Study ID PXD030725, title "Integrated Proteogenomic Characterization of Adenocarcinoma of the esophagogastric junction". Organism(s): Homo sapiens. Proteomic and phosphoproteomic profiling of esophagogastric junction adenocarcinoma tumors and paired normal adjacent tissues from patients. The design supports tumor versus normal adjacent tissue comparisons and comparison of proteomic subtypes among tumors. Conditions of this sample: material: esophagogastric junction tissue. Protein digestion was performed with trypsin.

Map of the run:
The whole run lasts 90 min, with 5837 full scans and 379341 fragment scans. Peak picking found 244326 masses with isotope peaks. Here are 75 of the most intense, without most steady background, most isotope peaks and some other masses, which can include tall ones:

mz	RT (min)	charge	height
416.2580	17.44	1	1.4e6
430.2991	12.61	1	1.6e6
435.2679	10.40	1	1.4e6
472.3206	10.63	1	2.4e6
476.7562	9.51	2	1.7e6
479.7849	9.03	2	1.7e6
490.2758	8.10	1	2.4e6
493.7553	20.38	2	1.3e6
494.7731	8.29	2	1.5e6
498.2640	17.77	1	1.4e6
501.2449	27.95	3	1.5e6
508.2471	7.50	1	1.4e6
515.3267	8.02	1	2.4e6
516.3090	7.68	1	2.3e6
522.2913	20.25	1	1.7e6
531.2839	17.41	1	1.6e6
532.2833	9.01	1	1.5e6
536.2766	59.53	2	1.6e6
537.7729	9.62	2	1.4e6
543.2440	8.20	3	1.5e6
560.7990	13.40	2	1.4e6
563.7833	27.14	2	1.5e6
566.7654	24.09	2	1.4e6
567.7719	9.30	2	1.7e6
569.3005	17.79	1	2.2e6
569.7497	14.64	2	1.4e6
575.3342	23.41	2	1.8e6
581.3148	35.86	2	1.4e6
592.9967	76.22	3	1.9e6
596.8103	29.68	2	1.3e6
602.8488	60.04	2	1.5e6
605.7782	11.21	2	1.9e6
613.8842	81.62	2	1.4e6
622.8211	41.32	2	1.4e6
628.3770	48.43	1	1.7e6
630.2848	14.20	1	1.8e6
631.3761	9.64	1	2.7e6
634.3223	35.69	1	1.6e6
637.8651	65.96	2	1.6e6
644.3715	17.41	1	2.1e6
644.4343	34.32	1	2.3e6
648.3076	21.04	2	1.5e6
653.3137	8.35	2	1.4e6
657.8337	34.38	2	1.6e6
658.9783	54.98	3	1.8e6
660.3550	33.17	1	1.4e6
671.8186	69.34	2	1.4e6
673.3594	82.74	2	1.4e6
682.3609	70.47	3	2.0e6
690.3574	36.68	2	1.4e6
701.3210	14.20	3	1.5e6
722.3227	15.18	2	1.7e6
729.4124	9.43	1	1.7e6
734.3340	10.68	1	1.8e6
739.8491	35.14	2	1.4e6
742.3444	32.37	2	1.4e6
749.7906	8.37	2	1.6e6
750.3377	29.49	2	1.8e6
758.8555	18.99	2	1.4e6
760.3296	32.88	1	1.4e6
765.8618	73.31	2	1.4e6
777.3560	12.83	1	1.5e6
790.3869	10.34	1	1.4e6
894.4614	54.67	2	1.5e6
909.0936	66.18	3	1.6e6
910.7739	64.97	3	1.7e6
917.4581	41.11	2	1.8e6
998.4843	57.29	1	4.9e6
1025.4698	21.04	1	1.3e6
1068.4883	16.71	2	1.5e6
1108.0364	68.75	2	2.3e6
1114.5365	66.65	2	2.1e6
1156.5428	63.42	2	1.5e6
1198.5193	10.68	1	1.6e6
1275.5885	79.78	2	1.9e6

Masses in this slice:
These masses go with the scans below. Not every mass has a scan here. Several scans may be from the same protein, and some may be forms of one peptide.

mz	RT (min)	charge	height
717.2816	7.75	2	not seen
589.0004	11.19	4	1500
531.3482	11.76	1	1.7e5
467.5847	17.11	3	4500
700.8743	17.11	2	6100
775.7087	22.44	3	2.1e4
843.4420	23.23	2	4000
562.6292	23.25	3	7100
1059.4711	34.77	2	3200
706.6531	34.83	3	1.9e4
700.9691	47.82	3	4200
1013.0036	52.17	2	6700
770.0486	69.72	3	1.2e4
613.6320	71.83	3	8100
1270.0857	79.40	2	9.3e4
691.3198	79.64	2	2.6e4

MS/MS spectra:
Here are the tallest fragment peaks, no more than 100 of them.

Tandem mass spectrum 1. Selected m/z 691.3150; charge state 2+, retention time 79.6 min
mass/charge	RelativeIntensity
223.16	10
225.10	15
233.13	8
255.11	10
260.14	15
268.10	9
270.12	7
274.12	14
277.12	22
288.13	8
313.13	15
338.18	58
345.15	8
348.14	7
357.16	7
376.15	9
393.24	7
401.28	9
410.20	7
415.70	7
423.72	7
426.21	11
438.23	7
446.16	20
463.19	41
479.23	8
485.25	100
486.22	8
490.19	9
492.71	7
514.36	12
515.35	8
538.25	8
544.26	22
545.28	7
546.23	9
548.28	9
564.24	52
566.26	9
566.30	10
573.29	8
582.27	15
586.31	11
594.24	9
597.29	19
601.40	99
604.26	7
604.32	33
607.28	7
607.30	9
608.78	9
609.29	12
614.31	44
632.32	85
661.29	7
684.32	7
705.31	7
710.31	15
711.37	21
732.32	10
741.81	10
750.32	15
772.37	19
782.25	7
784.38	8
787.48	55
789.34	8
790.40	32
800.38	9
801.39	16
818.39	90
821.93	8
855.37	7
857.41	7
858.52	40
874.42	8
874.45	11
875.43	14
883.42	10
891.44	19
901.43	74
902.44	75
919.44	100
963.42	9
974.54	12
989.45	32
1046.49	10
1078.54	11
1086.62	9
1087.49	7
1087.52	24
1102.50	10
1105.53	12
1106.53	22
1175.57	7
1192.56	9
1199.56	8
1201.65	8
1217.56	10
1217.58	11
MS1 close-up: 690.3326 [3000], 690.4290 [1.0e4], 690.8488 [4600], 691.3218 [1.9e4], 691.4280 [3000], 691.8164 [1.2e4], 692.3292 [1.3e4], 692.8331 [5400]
Ranking:
#1 SHIFFWTWSGN | 0.99
From: Echinoderm microtubule-associated protein-like 4 (EML4, Q9HC35)
Interpreted peaks:
b2: 225.10
y3: 277.12
b3: 338.18
y4-17: 446.16
y4: 463.19
b4: 485.25
b8-18(2+): 544.26
y5-18: 546.23
y5: 564.24
int(FFWT): 582.27
a5: 604.32
b5-18: 614.31
b5: 632.32
y6-18: 732.32
y6: 750.32
a6: 790.40
b6-18: 800.38
b6: 818.39
b7-18: 901.43
b7-18 isotope: 902.44
b7: 919.44
b8-18: 1087.52
b8: 1105.53
b9: 1192.56

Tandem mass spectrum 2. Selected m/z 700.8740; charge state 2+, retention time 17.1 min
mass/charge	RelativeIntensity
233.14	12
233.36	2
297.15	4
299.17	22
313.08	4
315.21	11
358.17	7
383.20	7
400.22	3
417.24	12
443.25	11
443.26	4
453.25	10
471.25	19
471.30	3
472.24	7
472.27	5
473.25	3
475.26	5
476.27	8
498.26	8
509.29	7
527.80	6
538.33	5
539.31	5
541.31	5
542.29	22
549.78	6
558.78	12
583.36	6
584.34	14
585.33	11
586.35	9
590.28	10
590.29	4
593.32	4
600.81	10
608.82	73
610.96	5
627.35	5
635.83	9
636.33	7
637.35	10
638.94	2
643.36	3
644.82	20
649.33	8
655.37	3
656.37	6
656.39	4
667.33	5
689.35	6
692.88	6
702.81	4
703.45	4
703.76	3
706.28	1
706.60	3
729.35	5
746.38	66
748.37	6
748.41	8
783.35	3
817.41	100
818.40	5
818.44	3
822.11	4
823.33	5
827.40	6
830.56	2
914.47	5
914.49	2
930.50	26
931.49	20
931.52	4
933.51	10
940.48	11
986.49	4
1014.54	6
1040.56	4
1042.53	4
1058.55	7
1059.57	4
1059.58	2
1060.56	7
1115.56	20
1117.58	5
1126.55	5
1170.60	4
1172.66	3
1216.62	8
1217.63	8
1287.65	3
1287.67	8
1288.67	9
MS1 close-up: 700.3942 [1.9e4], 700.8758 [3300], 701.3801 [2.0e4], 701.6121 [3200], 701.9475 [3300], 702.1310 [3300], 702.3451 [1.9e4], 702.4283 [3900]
Ranking:
#1 IATGQIAGVDKDGR | 0.99
From: Echinoderm microtubule-associated protein-like 4 (EML4, Q9HC35)
Interpreted peaks:
int(GQI): 299.17
int(ATGQ): 358.17
int(TGQI): 400.22
b5-18: 453.25
b5: 471.25
y4: 475.26
b11(2+): 527.80
y11-17(2+): 549.78
b6: 584.34
y5: 590.29
y12(2+): 608.82
y13-17(2+): 635.83
b7: 655.37
y6: 689.35
y7-17: 729.35
y7: 746.38
y8: 817.41
y9: 930.50
y10-18: 1040.56
y10: 1058.55
y11: 1115.56
y12: 1216.62
y12 isotope: 1217.63
y13: 1287.67
y13 isotope: 1288.67

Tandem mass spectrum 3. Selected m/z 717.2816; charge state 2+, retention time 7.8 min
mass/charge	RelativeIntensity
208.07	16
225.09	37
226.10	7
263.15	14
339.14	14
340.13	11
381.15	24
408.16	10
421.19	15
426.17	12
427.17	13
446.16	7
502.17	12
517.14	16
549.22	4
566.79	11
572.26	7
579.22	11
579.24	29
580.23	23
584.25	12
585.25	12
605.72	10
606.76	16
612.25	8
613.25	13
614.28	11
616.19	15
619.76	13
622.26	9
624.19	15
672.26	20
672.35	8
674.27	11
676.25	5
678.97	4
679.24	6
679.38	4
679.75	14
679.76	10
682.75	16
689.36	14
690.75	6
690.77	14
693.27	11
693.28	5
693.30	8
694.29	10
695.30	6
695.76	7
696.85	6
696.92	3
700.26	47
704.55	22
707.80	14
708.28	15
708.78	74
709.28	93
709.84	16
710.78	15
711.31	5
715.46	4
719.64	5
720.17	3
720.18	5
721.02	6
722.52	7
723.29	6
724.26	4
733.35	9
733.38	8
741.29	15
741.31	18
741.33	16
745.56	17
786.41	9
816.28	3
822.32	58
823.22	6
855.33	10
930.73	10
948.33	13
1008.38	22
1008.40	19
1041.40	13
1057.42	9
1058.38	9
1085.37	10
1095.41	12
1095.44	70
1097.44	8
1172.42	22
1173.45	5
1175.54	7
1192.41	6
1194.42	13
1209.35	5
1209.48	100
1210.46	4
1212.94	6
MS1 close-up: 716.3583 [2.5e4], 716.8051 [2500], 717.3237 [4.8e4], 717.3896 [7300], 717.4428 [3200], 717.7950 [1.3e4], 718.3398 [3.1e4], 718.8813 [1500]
Ranking:
#1 SHNSWENSDDSR | 0.99
From: Echinoderm microtubule-associated protein-like 4 (EML4, Q9HC35)
Interpreted peaks:
b3: 339.14
b4: 426.17
y5: 579.24
b5: 612.25
y6-17: 676.25
y6: 693.28
prec-18(2+): 708.28
prec-17(2+): 708.78
prec-17(2+) isotope: 709.28
b6-17: 724.26
b6: 741.29
y7: 822.32
b7: 855.33
y8: 1008.40
y9: 1095.44
b10: 1172.42
y10: 1209.48

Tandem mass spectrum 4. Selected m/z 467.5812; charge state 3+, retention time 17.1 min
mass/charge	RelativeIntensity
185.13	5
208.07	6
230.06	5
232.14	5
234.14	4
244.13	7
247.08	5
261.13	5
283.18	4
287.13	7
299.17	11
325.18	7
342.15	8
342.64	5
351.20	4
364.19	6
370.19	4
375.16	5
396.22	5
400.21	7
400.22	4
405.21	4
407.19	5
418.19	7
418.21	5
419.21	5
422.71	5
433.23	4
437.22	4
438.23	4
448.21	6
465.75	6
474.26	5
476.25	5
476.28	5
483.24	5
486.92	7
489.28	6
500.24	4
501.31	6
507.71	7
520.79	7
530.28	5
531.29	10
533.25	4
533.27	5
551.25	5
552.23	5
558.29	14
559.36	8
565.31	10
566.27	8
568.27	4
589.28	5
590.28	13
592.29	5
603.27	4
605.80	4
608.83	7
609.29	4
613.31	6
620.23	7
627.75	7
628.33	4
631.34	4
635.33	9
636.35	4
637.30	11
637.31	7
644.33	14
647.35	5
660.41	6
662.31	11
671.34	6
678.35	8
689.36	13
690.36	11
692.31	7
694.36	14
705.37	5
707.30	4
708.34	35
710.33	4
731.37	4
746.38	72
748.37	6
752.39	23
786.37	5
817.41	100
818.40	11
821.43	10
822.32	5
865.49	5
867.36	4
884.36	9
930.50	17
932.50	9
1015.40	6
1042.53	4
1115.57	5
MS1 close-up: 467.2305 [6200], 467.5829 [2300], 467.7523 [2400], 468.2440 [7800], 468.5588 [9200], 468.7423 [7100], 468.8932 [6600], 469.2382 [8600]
Same neutral mass as scan 2, at another charge and at about the same time. Recurring here: that scan's y5, y6, y7, y8, y9, y11 and y12(2+).
Ranking:
#1 IATGQIAGVDKDGR | 0.99
From: Echinoderm microtubule-associated protein-like 4 (EML4, Q9HC35)
Interpreted peaks:
b2: 185.13
y2: 232.14
y5-17(2+): 287.13
int(GQI): 299.17
b4-18: 325.18
y8-18(2+): 400.21
y9(2+): 465.75
y11(2+): 558.29
y5: 590.28
y12(2+): 608.83
y13-18(2+): 635.33
y13(2+): 644.33
y6-18: 671.34
y6: 689.36
y7: 746.38
y8: 817.41
y9: 930.50
y11: 1115.57

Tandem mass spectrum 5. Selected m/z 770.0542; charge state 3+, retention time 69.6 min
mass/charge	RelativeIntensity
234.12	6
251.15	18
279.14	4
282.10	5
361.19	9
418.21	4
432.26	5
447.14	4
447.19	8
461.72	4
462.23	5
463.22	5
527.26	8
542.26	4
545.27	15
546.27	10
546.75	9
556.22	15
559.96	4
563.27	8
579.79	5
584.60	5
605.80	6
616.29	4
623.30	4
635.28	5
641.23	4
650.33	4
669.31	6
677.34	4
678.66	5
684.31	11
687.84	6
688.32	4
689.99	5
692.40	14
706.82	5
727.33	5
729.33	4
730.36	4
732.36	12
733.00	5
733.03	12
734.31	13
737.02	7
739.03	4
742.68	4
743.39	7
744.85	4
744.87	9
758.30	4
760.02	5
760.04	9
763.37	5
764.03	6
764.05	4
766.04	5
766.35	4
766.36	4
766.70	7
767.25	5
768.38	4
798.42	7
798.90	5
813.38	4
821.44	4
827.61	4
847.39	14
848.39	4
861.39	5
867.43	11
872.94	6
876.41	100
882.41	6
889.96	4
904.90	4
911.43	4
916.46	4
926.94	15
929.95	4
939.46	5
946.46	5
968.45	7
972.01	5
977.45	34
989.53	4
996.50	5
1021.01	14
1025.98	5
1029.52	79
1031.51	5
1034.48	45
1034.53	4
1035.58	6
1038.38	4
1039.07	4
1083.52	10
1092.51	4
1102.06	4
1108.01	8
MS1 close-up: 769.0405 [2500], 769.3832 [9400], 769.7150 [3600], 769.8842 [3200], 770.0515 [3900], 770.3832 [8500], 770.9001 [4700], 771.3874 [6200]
Ranking:
#1 LHPEVHGPYQDTLEFLLGSR | 0.99
From: FERM, ARHGEF and pleckstrin domain-containing protein 2 (FARP2, O94887)
Interpreted peaks:
b2: 251.15
y4: 432.26
b10(2+): 579.79
b12(2+): 687.84
y6: 692.40
y19(3+): 732.36
prec-18(3+): 764.05
y14(2+): 798.42
y7: 821.44
b15(2+): 882.41
y16(2+): 916.46
b16-18(2+): 929.95
y18-17(2+): 1021.01
y18(2+): 1029.52
y9: 1035.58

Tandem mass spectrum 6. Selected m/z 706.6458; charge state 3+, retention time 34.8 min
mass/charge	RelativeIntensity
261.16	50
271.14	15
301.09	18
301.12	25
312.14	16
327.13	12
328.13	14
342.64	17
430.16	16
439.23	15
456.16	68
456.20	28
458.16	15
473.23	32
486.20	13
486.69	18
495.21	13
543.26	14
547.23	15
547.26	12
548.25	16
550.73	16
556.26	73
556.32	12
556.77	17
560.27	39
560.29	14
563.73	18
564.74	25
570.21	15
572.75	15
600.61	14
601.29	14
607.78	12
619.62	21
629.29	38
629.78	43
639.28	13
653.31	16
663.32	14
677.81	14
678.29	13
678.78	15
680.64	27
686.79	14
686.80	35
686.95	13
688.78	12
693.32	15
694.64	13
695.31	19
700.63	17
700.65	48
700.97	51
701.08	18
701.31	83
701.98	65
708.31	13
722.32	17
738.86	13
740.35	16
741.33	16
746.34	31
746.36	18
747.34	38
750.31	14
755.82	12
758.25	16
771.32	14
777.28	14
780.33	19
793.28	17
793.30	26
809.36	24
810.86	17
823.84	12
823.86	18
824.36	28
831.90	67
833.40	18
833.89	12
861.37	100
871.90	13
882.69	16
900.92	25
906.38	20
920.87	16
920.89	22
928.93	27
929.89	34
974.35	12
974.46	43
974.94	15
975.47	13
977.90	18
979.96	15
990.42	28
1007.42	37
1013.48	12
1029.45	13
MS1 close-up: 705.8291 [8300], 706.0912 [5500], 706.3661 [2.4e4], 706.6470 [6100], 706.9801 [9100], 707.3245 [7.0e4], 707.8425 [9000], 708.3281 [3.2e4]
Ranking:
#1 C[+57.0215]TGHSSYITHLDWSPDNK | 0.99
From: Echinoderm microtubule-associated protein-like 4 (EML4, Q9HC35)
Interpreted peaks:
y2: 261.16
b3-18: 301.09
b4: 456.16
y4-17: 456.20
y4: 473.23
b9-18(2+): 495.21
y9-18(2+): 547.26
y9(2+): 556.26
y5: 560.27
b10-18(2+): 563.73
b10(2+): 572.75
y15(3+): 600.61
y16(3+): 619.62
b11(2+): 629.29
b11(2+) isotope: 629.78
y17(3+): 653.31
y11(2+): 663.32
b12(2+): 686.80
prec-18(3+): 700.65
prec-17(3+): 700.97
prec-17(3+) isotope: 701.31
y6: 746.34
b7: 793.30
y14(2+): 831.90
y7: 861.37
b8: 906.38
y16(2+): 928.93
y8: 974.46
b17-17(2+): 977.90
b9: 1007.42

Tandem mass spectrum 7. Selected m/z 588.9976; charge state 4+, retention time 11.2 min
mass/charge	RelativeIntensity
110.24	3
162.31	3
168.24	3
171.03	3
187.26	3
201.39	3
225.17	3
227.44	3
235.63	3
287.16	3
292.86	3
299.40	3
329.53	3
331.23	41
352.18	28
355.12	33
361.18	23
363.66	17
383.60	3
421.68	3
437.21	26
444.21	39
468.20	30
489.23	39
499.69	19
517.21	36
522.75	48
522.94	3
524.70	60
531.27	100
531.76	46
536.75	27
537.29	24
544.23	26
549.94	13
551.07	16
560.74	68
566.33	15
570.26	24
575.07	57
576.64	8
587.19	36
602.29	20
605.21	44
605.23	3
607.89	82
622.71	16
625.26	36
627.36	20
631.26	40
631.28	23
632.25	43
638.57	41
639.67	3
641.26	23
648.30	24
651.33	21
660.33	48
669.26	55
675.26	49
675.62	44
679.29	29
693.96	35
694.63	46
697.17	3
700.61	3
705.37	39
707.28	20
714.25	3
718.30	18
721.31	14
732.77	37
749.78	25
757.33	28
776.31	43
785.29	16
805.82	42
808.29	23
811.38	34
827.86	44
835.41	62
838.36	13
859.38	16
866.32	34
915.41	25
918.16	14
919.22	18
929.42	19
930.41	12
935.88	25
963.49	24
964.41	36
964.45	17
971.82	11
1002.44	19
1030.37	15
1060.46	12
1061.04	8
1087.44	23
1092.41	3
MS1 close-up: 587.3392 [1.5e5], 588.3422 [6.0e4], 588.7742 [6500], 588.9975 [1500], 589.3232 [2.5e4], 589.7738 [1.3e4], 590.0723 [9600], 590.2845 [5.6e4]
Ranking:
#1 LC[+57.0215]GHYSPGHHDYADC[+57.0215]HDALK | 0.90
From: FERM, ARHGEF and pleckstrin domain-containing protein 2 (FARP2, O94887)
Interpreted peaks:
y3: 331.23
y6-17(2+): 363.66
b4: 468.20
b11(2+): 631.26
b5: 631.28
y18(3+): 693.96
b6: 718.30
b14(2+): 805.82
y8: 929.42

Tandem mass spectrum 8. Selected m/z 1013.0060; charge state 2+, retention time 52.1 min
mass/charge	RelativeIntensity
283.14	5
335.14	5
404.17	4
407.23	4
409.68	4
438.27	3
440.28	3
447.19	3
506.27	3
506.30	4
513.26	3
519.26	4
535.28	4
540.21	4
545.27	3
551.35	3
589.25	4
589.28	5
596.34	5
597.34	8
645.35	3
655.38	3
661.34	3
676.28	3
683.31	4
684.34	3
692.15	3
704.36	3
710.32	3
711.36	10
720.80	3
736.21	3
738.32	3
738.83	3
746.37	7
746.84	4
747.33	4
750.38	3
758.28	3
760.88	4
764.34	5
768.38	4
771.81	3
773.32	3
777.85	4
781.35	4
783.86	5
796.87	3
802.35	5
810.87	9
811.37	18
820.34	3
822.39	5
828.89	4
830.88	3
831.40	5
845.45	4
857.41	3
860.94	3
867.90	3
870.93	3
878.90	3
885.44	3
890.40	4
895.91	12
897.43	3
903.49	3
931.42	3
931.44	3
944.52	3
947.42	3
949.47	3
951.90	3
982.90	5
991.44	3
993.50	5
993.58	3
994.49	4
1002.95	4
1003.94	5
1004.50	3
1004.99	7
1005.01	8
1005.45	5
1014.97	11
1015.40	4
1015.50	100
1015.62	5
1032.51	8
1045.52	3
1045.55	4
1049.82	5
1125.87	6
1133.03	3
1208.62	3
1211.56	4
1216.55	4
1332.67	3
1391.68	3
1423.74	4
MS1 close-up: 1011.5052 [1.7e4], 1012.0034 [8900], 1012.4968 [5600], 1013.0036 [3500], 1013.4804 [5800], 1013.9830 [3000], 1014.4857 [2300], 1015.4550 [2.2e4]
Ranking:
#1 APSIVQDGPQPSSGLEGMVR | 0.90
From: FERM, ARHGEF and pleckstrin domain-containing protein 2 (FARP2, O94887)
Interpreted peaks:
int(GPQ): 283.14
b6: 596.34
y6: 704.36
b7: 711.36
b8-18: 750.38
b8: 768.38
y16(2+): 828.89
y8-17: 831.40
y17(2+): 885.44
b10: 993.50
prec-17(2+): 1004.50
y10-17: 1015.50
y10: 1032.51

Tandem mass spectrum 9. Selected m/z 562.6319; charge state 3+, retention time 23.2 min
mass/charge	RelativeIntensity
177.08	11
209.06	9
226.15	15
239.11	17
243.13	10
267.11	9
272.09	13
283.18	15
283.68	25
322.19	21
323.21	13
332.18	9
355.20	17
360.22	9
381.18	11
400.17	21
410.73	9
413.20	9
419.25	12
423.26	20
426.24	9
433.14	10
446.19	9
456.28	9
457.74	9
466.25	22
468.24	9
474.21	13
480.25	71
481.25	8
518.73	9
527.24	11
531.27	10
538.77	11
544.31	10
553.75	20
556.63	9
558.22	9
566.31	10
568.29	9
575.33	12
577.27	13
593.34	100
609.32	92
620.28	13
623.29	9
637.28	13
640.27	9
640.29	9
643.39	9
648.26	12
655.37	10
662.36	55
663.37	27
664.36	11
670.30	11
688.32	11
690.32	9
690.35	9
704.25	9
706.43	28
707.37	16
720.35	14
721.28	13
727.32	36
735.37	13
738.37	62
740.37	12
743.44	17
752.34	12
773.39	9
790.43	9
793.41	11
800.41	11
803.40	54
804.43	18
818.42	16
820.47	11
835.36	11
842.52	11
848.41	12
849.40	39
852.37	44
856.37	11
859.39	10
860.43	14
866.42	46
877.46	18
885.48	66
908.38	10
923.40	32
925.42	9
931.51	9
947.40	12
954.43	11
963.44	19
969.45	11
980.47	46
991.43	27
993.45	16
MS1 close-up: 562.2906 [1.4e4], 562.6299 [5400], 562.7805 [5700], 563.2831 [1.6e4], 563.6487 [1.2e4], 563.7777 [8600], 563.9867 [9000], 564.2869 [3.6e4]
Ranking:
#1 HKDVIINQEGEYIK | 0.99
From: Echinoderm microtubule-associated protein-like 4 (EML4, Q9HC35)
Interpreted peaks:
b3: 381.18
b7(2+): 410.73
y3: 423.26
b8-17(2+): 466.25
b4: 480.25
y9-17(2+): 538.77
prec-18(3+): 556.63
b5-18: 575.33
b5: 593.34
y5: 609.32
b6: 706.43
y6-18: 720.35
y6: 738.37
b7: 820.47
y7-18: 848.41
y7-17: 849.40
y7: 866.42
b8-17: 931.51
y8-17: 963.44
y8: 980.47

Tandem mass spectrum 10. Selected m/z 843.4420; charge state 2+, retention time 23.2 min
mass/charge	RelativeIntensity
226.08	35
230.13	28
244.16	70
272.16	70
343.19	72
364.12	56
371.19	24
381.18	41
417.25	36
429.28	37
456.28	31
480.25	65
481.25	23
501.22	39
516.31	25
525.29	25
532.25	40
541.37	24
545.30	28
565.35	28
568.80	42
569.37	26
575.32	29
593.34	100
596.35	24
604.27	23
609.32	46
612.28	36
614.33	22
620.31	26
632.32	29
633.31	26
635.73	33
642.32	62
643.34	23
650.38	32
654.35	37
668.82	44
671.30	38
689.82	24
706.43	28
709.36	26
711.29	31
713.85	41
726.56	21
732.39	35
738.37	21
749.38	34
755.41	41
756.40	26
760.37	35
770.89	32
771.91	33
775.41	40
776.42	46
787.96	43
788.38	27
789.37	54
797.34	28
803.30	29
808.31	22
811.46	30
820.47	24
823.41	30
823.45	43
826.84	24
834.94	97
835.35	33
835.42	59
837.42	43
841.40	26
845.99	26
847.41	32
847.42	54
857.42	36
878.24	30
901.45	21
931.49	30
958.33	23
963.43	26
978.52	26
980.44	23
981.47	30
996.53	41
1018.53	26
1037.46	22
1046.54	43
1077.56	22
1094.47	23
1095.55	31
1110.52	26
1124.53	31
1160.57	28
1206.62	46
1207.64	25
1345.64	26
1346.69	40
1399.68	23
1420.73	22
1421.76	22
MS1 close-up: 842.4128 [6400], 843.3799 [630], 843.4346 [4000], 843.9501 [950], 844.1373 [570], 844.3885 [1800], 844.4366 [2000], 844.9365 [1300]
Same neutral mass as scan 9, in a different charge state and at about the same time. Shared peaks include scan 9's b3, b4, b5, b6, b7, y5 and y6.
Ranking:
#1 HKDVIINQEGEYIK | 0.99
From: Echinoderm microtubule-associated protein-like 4 (EML4, Q9HC35)
Interpreted peaks:
b3: 381.18
b4: 480.25
b5-18: 575.32
b5: 593.34
y5: 609.32
b11(2+): 632.32
b6: 706.43
b12(2+): 713.85
y6: 738.37
b7: 820.47
prec-17(2+): 834.94
b8-17: 931.49
y8-17: 963.43
b9: 1077.56
y10: 1206.62
y12: 1420.73

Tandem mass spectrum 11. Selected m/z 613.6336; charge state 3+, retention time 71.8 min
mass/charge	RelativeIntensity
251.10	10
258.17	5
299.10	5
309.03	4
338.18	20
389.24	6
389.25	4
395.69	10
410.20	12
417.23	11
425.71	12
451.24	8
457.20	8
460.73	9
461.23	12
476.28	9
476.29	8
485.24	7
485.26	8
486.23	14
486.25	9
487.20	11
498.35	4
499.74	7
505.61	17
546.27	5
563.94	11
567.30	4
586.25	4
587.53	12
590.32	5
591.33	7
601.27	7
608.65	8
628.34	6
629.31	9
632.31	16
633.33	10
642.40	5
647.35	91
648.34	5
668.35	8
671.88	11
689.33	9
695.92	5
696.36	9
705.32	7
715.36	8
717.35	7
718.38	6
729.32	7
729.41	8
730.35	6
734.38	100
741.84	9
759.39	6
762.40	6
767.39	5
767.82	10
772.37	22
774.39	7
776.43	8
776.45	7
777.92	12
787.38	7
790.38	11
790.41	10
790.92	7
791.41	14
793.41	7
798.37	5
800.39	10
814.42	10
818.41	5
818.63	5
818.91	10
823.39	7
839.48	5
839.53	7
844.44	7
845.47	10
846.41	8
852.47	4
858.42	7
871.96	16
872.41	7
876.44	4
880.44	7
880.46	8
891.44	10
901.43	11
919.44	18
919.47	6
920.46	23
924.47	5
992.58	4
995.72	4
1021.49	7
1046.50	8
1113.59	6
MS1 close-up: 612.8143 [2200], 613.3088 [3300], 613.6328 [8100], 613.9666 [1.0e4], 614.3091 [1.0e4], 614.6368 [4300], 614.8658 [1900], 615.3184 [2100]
Relative to scan 1, this peptide measures about 457.26 Da heavier. The peaks in common include that scan's b3, b5 and b7. Moved by the same mass: that scan's y3 to 734.38 (y7 here), y4 to 920.46 (y8 here), y5 to 1021.49 (y9 here).
Ranking:
#1 SHIFFWTWSGNSLTR | 0.99
From: Echinoderm microtubule-associated protein-like 4 (EML4, Q9HC35)
Interpreted peaks:
b3: 338.18
y3: 389.25
y8(2+): 460.73
y4: 476.29
b4: 485.26
y5: 590.32
b5: 632.31
y6: 647.35
y7-17: 717.35
y7: 734.38
b6-18: 800.39
b6: 818.41
y14(2+): 876.44
b7-18: 901.43
b7: 919.44
y8: 920.46
y9: 1021.49

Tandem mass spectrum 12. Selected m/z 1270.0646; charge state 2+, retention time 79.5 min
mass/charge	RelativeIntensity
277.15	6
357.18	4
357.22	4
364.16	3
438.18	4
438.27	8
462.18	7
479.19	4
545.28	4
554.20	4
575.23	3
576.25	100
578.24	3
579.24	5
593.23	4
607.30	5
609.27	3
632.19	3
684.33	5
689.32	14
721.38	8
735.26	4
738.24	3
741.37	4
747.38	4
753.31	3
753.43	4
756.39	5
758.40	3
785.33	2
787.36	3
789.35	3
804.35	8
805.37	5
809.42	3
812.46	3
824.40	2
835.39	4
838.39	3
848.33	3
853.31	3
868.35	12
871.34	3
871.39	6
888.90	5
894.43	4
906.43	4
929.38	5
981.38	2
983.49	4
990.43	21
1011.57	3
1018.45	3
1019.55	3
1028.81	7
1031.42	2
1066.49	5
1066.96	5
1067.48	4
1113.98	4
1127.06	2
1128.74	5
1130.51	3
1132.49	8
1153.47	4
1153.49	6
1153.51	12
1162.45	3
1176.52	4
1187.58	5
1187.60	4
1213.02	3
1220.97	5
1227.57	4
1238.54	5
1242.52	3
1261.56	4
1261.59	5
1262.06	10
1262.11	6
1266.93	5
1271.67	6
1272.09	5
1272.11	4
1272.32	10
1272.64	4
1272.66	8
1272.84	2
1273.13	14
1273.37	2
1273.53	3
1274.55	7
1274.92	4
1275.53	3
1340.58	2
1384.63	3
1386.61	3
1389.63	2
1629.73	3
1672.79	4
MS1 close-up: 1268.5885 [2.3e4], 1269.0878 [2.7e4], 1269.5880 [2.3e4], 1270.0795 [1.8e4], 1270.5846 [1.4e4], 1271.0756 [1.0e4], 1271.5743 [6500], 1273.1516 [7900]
Ranking:
#1 YIMSNSGDYEILYWDIPN[+0.9840]GC[+57.0215]K | 0.90
From: Echinoderm microtubule-associated protein-like 4 (EML4, Q9HC35)
Interpreted peaks:
b2: 277.15
y3: 364.16
y4: 479.19
y5: 576.25
b5: 609.27
y6: 689.32
b7: 753.31
y7: 804.35
b8: 868.35
y8: 990.43
b9: 1031.42
y9: 1153.51
prec-17(2+): 1261.56
prec-17(2+) isotope: 1262.06
b11: 1273.53
b12: 1386.61

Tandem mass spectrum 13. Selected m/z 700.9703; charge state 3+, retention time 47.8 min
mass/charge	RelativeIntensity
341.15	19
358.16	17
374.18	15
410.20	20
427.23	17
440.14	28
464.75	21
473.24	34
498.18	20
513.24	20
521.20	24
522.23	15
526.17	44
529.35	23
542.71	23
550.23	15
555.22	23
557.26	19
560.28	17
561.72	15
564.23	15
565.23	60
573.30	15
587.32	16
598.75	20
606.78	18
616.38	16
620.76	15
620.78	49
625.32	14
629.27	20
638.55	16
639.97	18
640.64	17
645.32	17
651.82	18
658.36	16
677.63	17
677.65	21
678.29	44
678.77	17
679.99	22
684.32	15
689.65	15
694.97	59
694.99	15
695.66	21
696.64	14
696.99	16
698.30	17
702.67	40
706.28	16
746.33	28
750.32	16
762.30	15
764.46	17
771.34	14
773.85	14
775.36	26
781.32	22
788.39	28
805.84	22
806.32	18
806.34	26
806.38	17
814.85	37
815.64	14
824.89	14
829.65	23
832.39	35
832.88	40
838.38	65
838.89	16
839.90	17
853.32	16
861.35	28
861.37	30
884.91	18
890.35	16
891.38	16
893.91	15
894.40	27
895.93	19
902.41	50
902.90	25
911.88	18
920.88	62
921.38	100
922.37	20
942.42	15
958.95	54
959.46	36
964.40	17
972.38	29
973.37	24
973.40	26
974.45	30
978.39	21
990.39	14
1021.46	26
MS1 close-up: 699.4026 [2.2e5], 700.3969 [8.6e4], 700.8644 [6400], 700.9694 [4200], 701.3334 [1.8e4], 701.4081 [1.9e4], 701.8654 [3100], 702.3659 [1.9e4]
Ranking:
#1 C[+39.9949]TGHSSYITHLDWSPDNK | 0.40
From: Echinoderm microtubule-associated protein-like 4 (EML4, Q9HC35), if the peptide is right
Interpreted peaks:
y4: 473.24
a5: 498.18
b5: 526.17
b10-18(2+): 555.22
b10(2+): 564.23
y10(2+): 606.78
b11(2+): 620.78
b12(2+): 678.29
prec-18(3+): 694.97
y6: 746.33
b13(2+): 771.34
y13(2+): 788.39
b14-18(2+): 805.84
b14-18(2+) isotope: 806.34
b14(2+): 814.85
y7: 861.37
b16-18(2+): 911.88
b16(2+): 920.88
b16(2+) isotope: 921.38
b9-18: 972.38
y8: 974.45
b9: 990.39

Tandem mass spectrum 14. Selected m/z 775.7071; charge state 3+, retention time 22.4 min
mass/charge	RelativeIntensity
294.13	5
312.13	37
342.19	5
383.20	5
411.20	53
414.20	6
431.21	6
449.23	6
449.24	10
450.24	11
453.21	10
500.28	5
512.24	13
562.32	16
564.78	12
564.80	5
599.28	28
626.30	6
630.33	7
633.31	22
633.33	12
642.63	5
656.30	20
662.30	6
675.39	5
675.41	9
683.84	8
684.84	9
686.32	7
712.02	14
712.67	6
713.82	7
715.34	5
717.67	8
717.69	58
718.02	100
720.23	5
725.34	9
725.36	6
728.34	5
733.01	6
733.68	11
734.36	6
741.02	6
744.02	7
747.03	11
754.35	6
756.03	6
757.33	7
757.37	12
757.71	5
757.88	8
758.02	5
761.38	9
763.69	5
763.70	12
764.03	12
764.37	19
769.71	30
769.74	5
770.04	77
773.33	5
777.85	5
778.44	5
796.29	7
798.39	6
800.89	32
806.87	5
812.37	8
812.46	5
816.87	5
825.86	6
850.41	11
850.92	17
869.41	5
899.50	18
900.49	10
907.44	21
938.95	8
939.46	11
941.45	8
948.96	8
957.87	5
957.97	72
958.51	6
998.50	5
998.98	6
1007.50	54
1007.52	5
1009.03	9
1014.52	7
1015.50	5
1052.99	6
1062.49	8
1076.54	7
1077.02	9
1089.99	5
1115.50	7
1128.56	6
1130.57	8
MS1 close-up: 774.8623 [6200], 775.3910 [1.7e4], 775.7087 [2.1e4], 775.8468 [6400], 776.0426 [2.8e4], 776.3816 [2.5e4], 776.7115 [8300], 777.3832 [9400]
Ranking:
#1 SSHVTNVSFTHNDSHLISTGGK | 0.99
From: Echinoderm microtubule-associated protein-like 4 (EML4, Q9HC35)
Interpreted peaks:
b3: 312.13
a4: 383.20
b4: 411.20
y5: 449.24
int(DSHL): 453.21
b5: 512.24
y6: 562.32
y11(2+): 564.78
b11(2+): 599.28
b6: 626.30
y12(2+): 633.31
b12(2+): 656.30
y7: 675.41
y13(2+): 683.84
b13(2+): 713.82
y20(3+): 717.69
y20(3+) isotope: 718.02
b7: 725.36
b14(2+): 757.33
y14(2+): 757.37
prec-18(3+): 769.71
prec-17(3+): 770.04
y15(2+): 800.89
y8: 812.46
b15-18(2+): 816.87
b15(2+): 825.86
y16(2+): 850.41
y9: 899.50
y17(2+): 907.44
b17(2+): 938.95
b17(2+) isotope: 939.46
b9-18: 941.45
y18-18(2+): 948.96
y18(2+): 957.97
y19-18(2+): 998.50
y19-17(2+): 998.98
y19(2+): 1007.50
y10: 1014.52
b20-17(2+): 1052.99
b21(2+): 1089.99
y11: 1128.56

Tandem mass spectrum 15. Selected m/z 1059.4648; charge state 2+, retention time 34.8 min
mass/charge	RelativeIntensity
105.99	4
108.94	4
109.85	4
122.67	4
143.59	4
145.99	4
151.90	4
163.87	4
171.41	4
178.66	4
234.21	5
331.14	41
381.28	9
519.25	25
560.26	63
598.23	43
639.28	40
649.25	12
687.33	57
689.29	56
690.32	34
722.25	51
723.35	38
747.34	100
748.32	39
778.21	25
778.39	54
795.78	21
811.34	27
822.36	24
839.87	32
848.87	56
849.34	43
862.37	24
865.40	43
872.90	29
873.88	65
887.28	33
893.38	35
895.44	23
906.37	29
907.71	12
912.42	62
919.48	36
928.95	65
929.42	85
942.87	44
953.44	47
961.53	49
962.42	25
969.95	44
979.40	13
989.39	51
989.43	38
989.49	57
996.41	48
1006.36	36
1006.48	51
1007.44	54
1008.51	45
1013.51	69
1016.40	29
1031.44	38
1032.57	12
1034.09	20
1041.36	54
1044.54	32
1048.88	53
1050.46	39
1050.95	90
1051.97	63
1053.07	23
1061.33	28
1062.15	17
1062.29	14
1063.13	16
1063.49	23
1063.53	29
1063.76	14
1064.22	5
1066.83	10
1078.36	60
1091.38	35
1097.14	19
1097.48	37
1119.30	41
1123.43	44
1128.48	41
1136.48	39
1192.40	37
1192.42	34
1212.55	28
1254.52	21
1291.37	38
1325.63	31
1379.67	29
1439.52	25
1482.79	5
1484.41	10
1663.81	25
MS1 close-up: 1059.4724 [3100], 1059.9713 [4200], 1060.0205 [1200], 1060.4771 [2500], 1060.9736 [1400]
The same neutral mass as scan 6, at another charge and at about the same time. Recurring here: that scan's b8, b9, y5 and y16(2+).
Ranking:
#1 C[+57.0215]TGHSSYITHLDWSPDNK | 0.90
From: Echinoderm microtubule-associated protein-like 4 (EML4, Q9HC35)
Interpreted peaks:
y5: 560.26
b8: 906.37
y16(2+): 928.95
b9-18: 989.43
b9: 1007.44
prec-18(2+): 1050.46
prec-17(2+): 1050.95
y10: 1212.55
y11: 1325.63

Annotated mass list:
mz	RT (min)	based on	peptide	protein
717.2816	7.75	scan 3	SHNSWENSDDSR	EML4
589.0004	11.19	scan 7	LC[+57.0215]GHYSPGHHDYADC[+57.0215]HDALK	FARP2
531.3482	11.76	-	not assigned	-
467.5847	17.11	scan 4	IATGQIAGVDKDGR	EML4
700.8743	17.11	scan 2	IATGQIAGVDKDGR	EML4
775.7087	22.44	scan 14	SSHVTNVSFTHNDSHLISTGGK	EML4
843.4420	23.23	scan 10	HKDVIINQEGEYIK	EML4
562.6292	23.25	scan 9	HKDVIINQEGEYIK	EML4
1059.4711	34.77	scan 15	C[+57.0215]TGHSSYITHLDWSPDNK	EML4
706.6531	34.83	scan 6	C[+57.0215]TGHSSYITHLDWSPDNK	EML4
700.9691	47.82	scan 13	C[+39.9949]TGHSSYITHLDWSPDNK (only a guess)	EML4, if the peptide is right
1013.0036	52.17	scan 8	APSIVQDGPQPSSGLEGMVR	FARP2
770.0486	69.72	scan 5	LHPEVHGPYQDTLEFLLGSR	FARP2
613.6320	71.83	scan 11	SHIFFWTWSGNSLTR	EML4
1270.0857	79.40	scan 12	YIMSNSGDYEILYWDIPN[+0.9840]GC[+57.0215]K	EML4
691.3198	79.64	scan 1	SHIFFWTWSGN	EML4

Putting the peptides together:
- Scans 1, 2, 3, 4, 6, 9, 10, 11, 12, 14 and 15: 8 peptides of Echinoderm microtubule-associated protein-like 4 (EML4, Q9HC35). These scans cover residues 181-192, 215-228, 324-337, 431-445, 717-755 and 834-855 of its 981 residues. Scan 13 may belong here too.
- Scans 5, 7 and 8: 3 peptides of FERM, ARHGEF and pleckstrin domain-containing protein 2 (FARP2, O94887). These scans cover residues 284-303, 695-714 and 1031-1050 of its 1054 residues.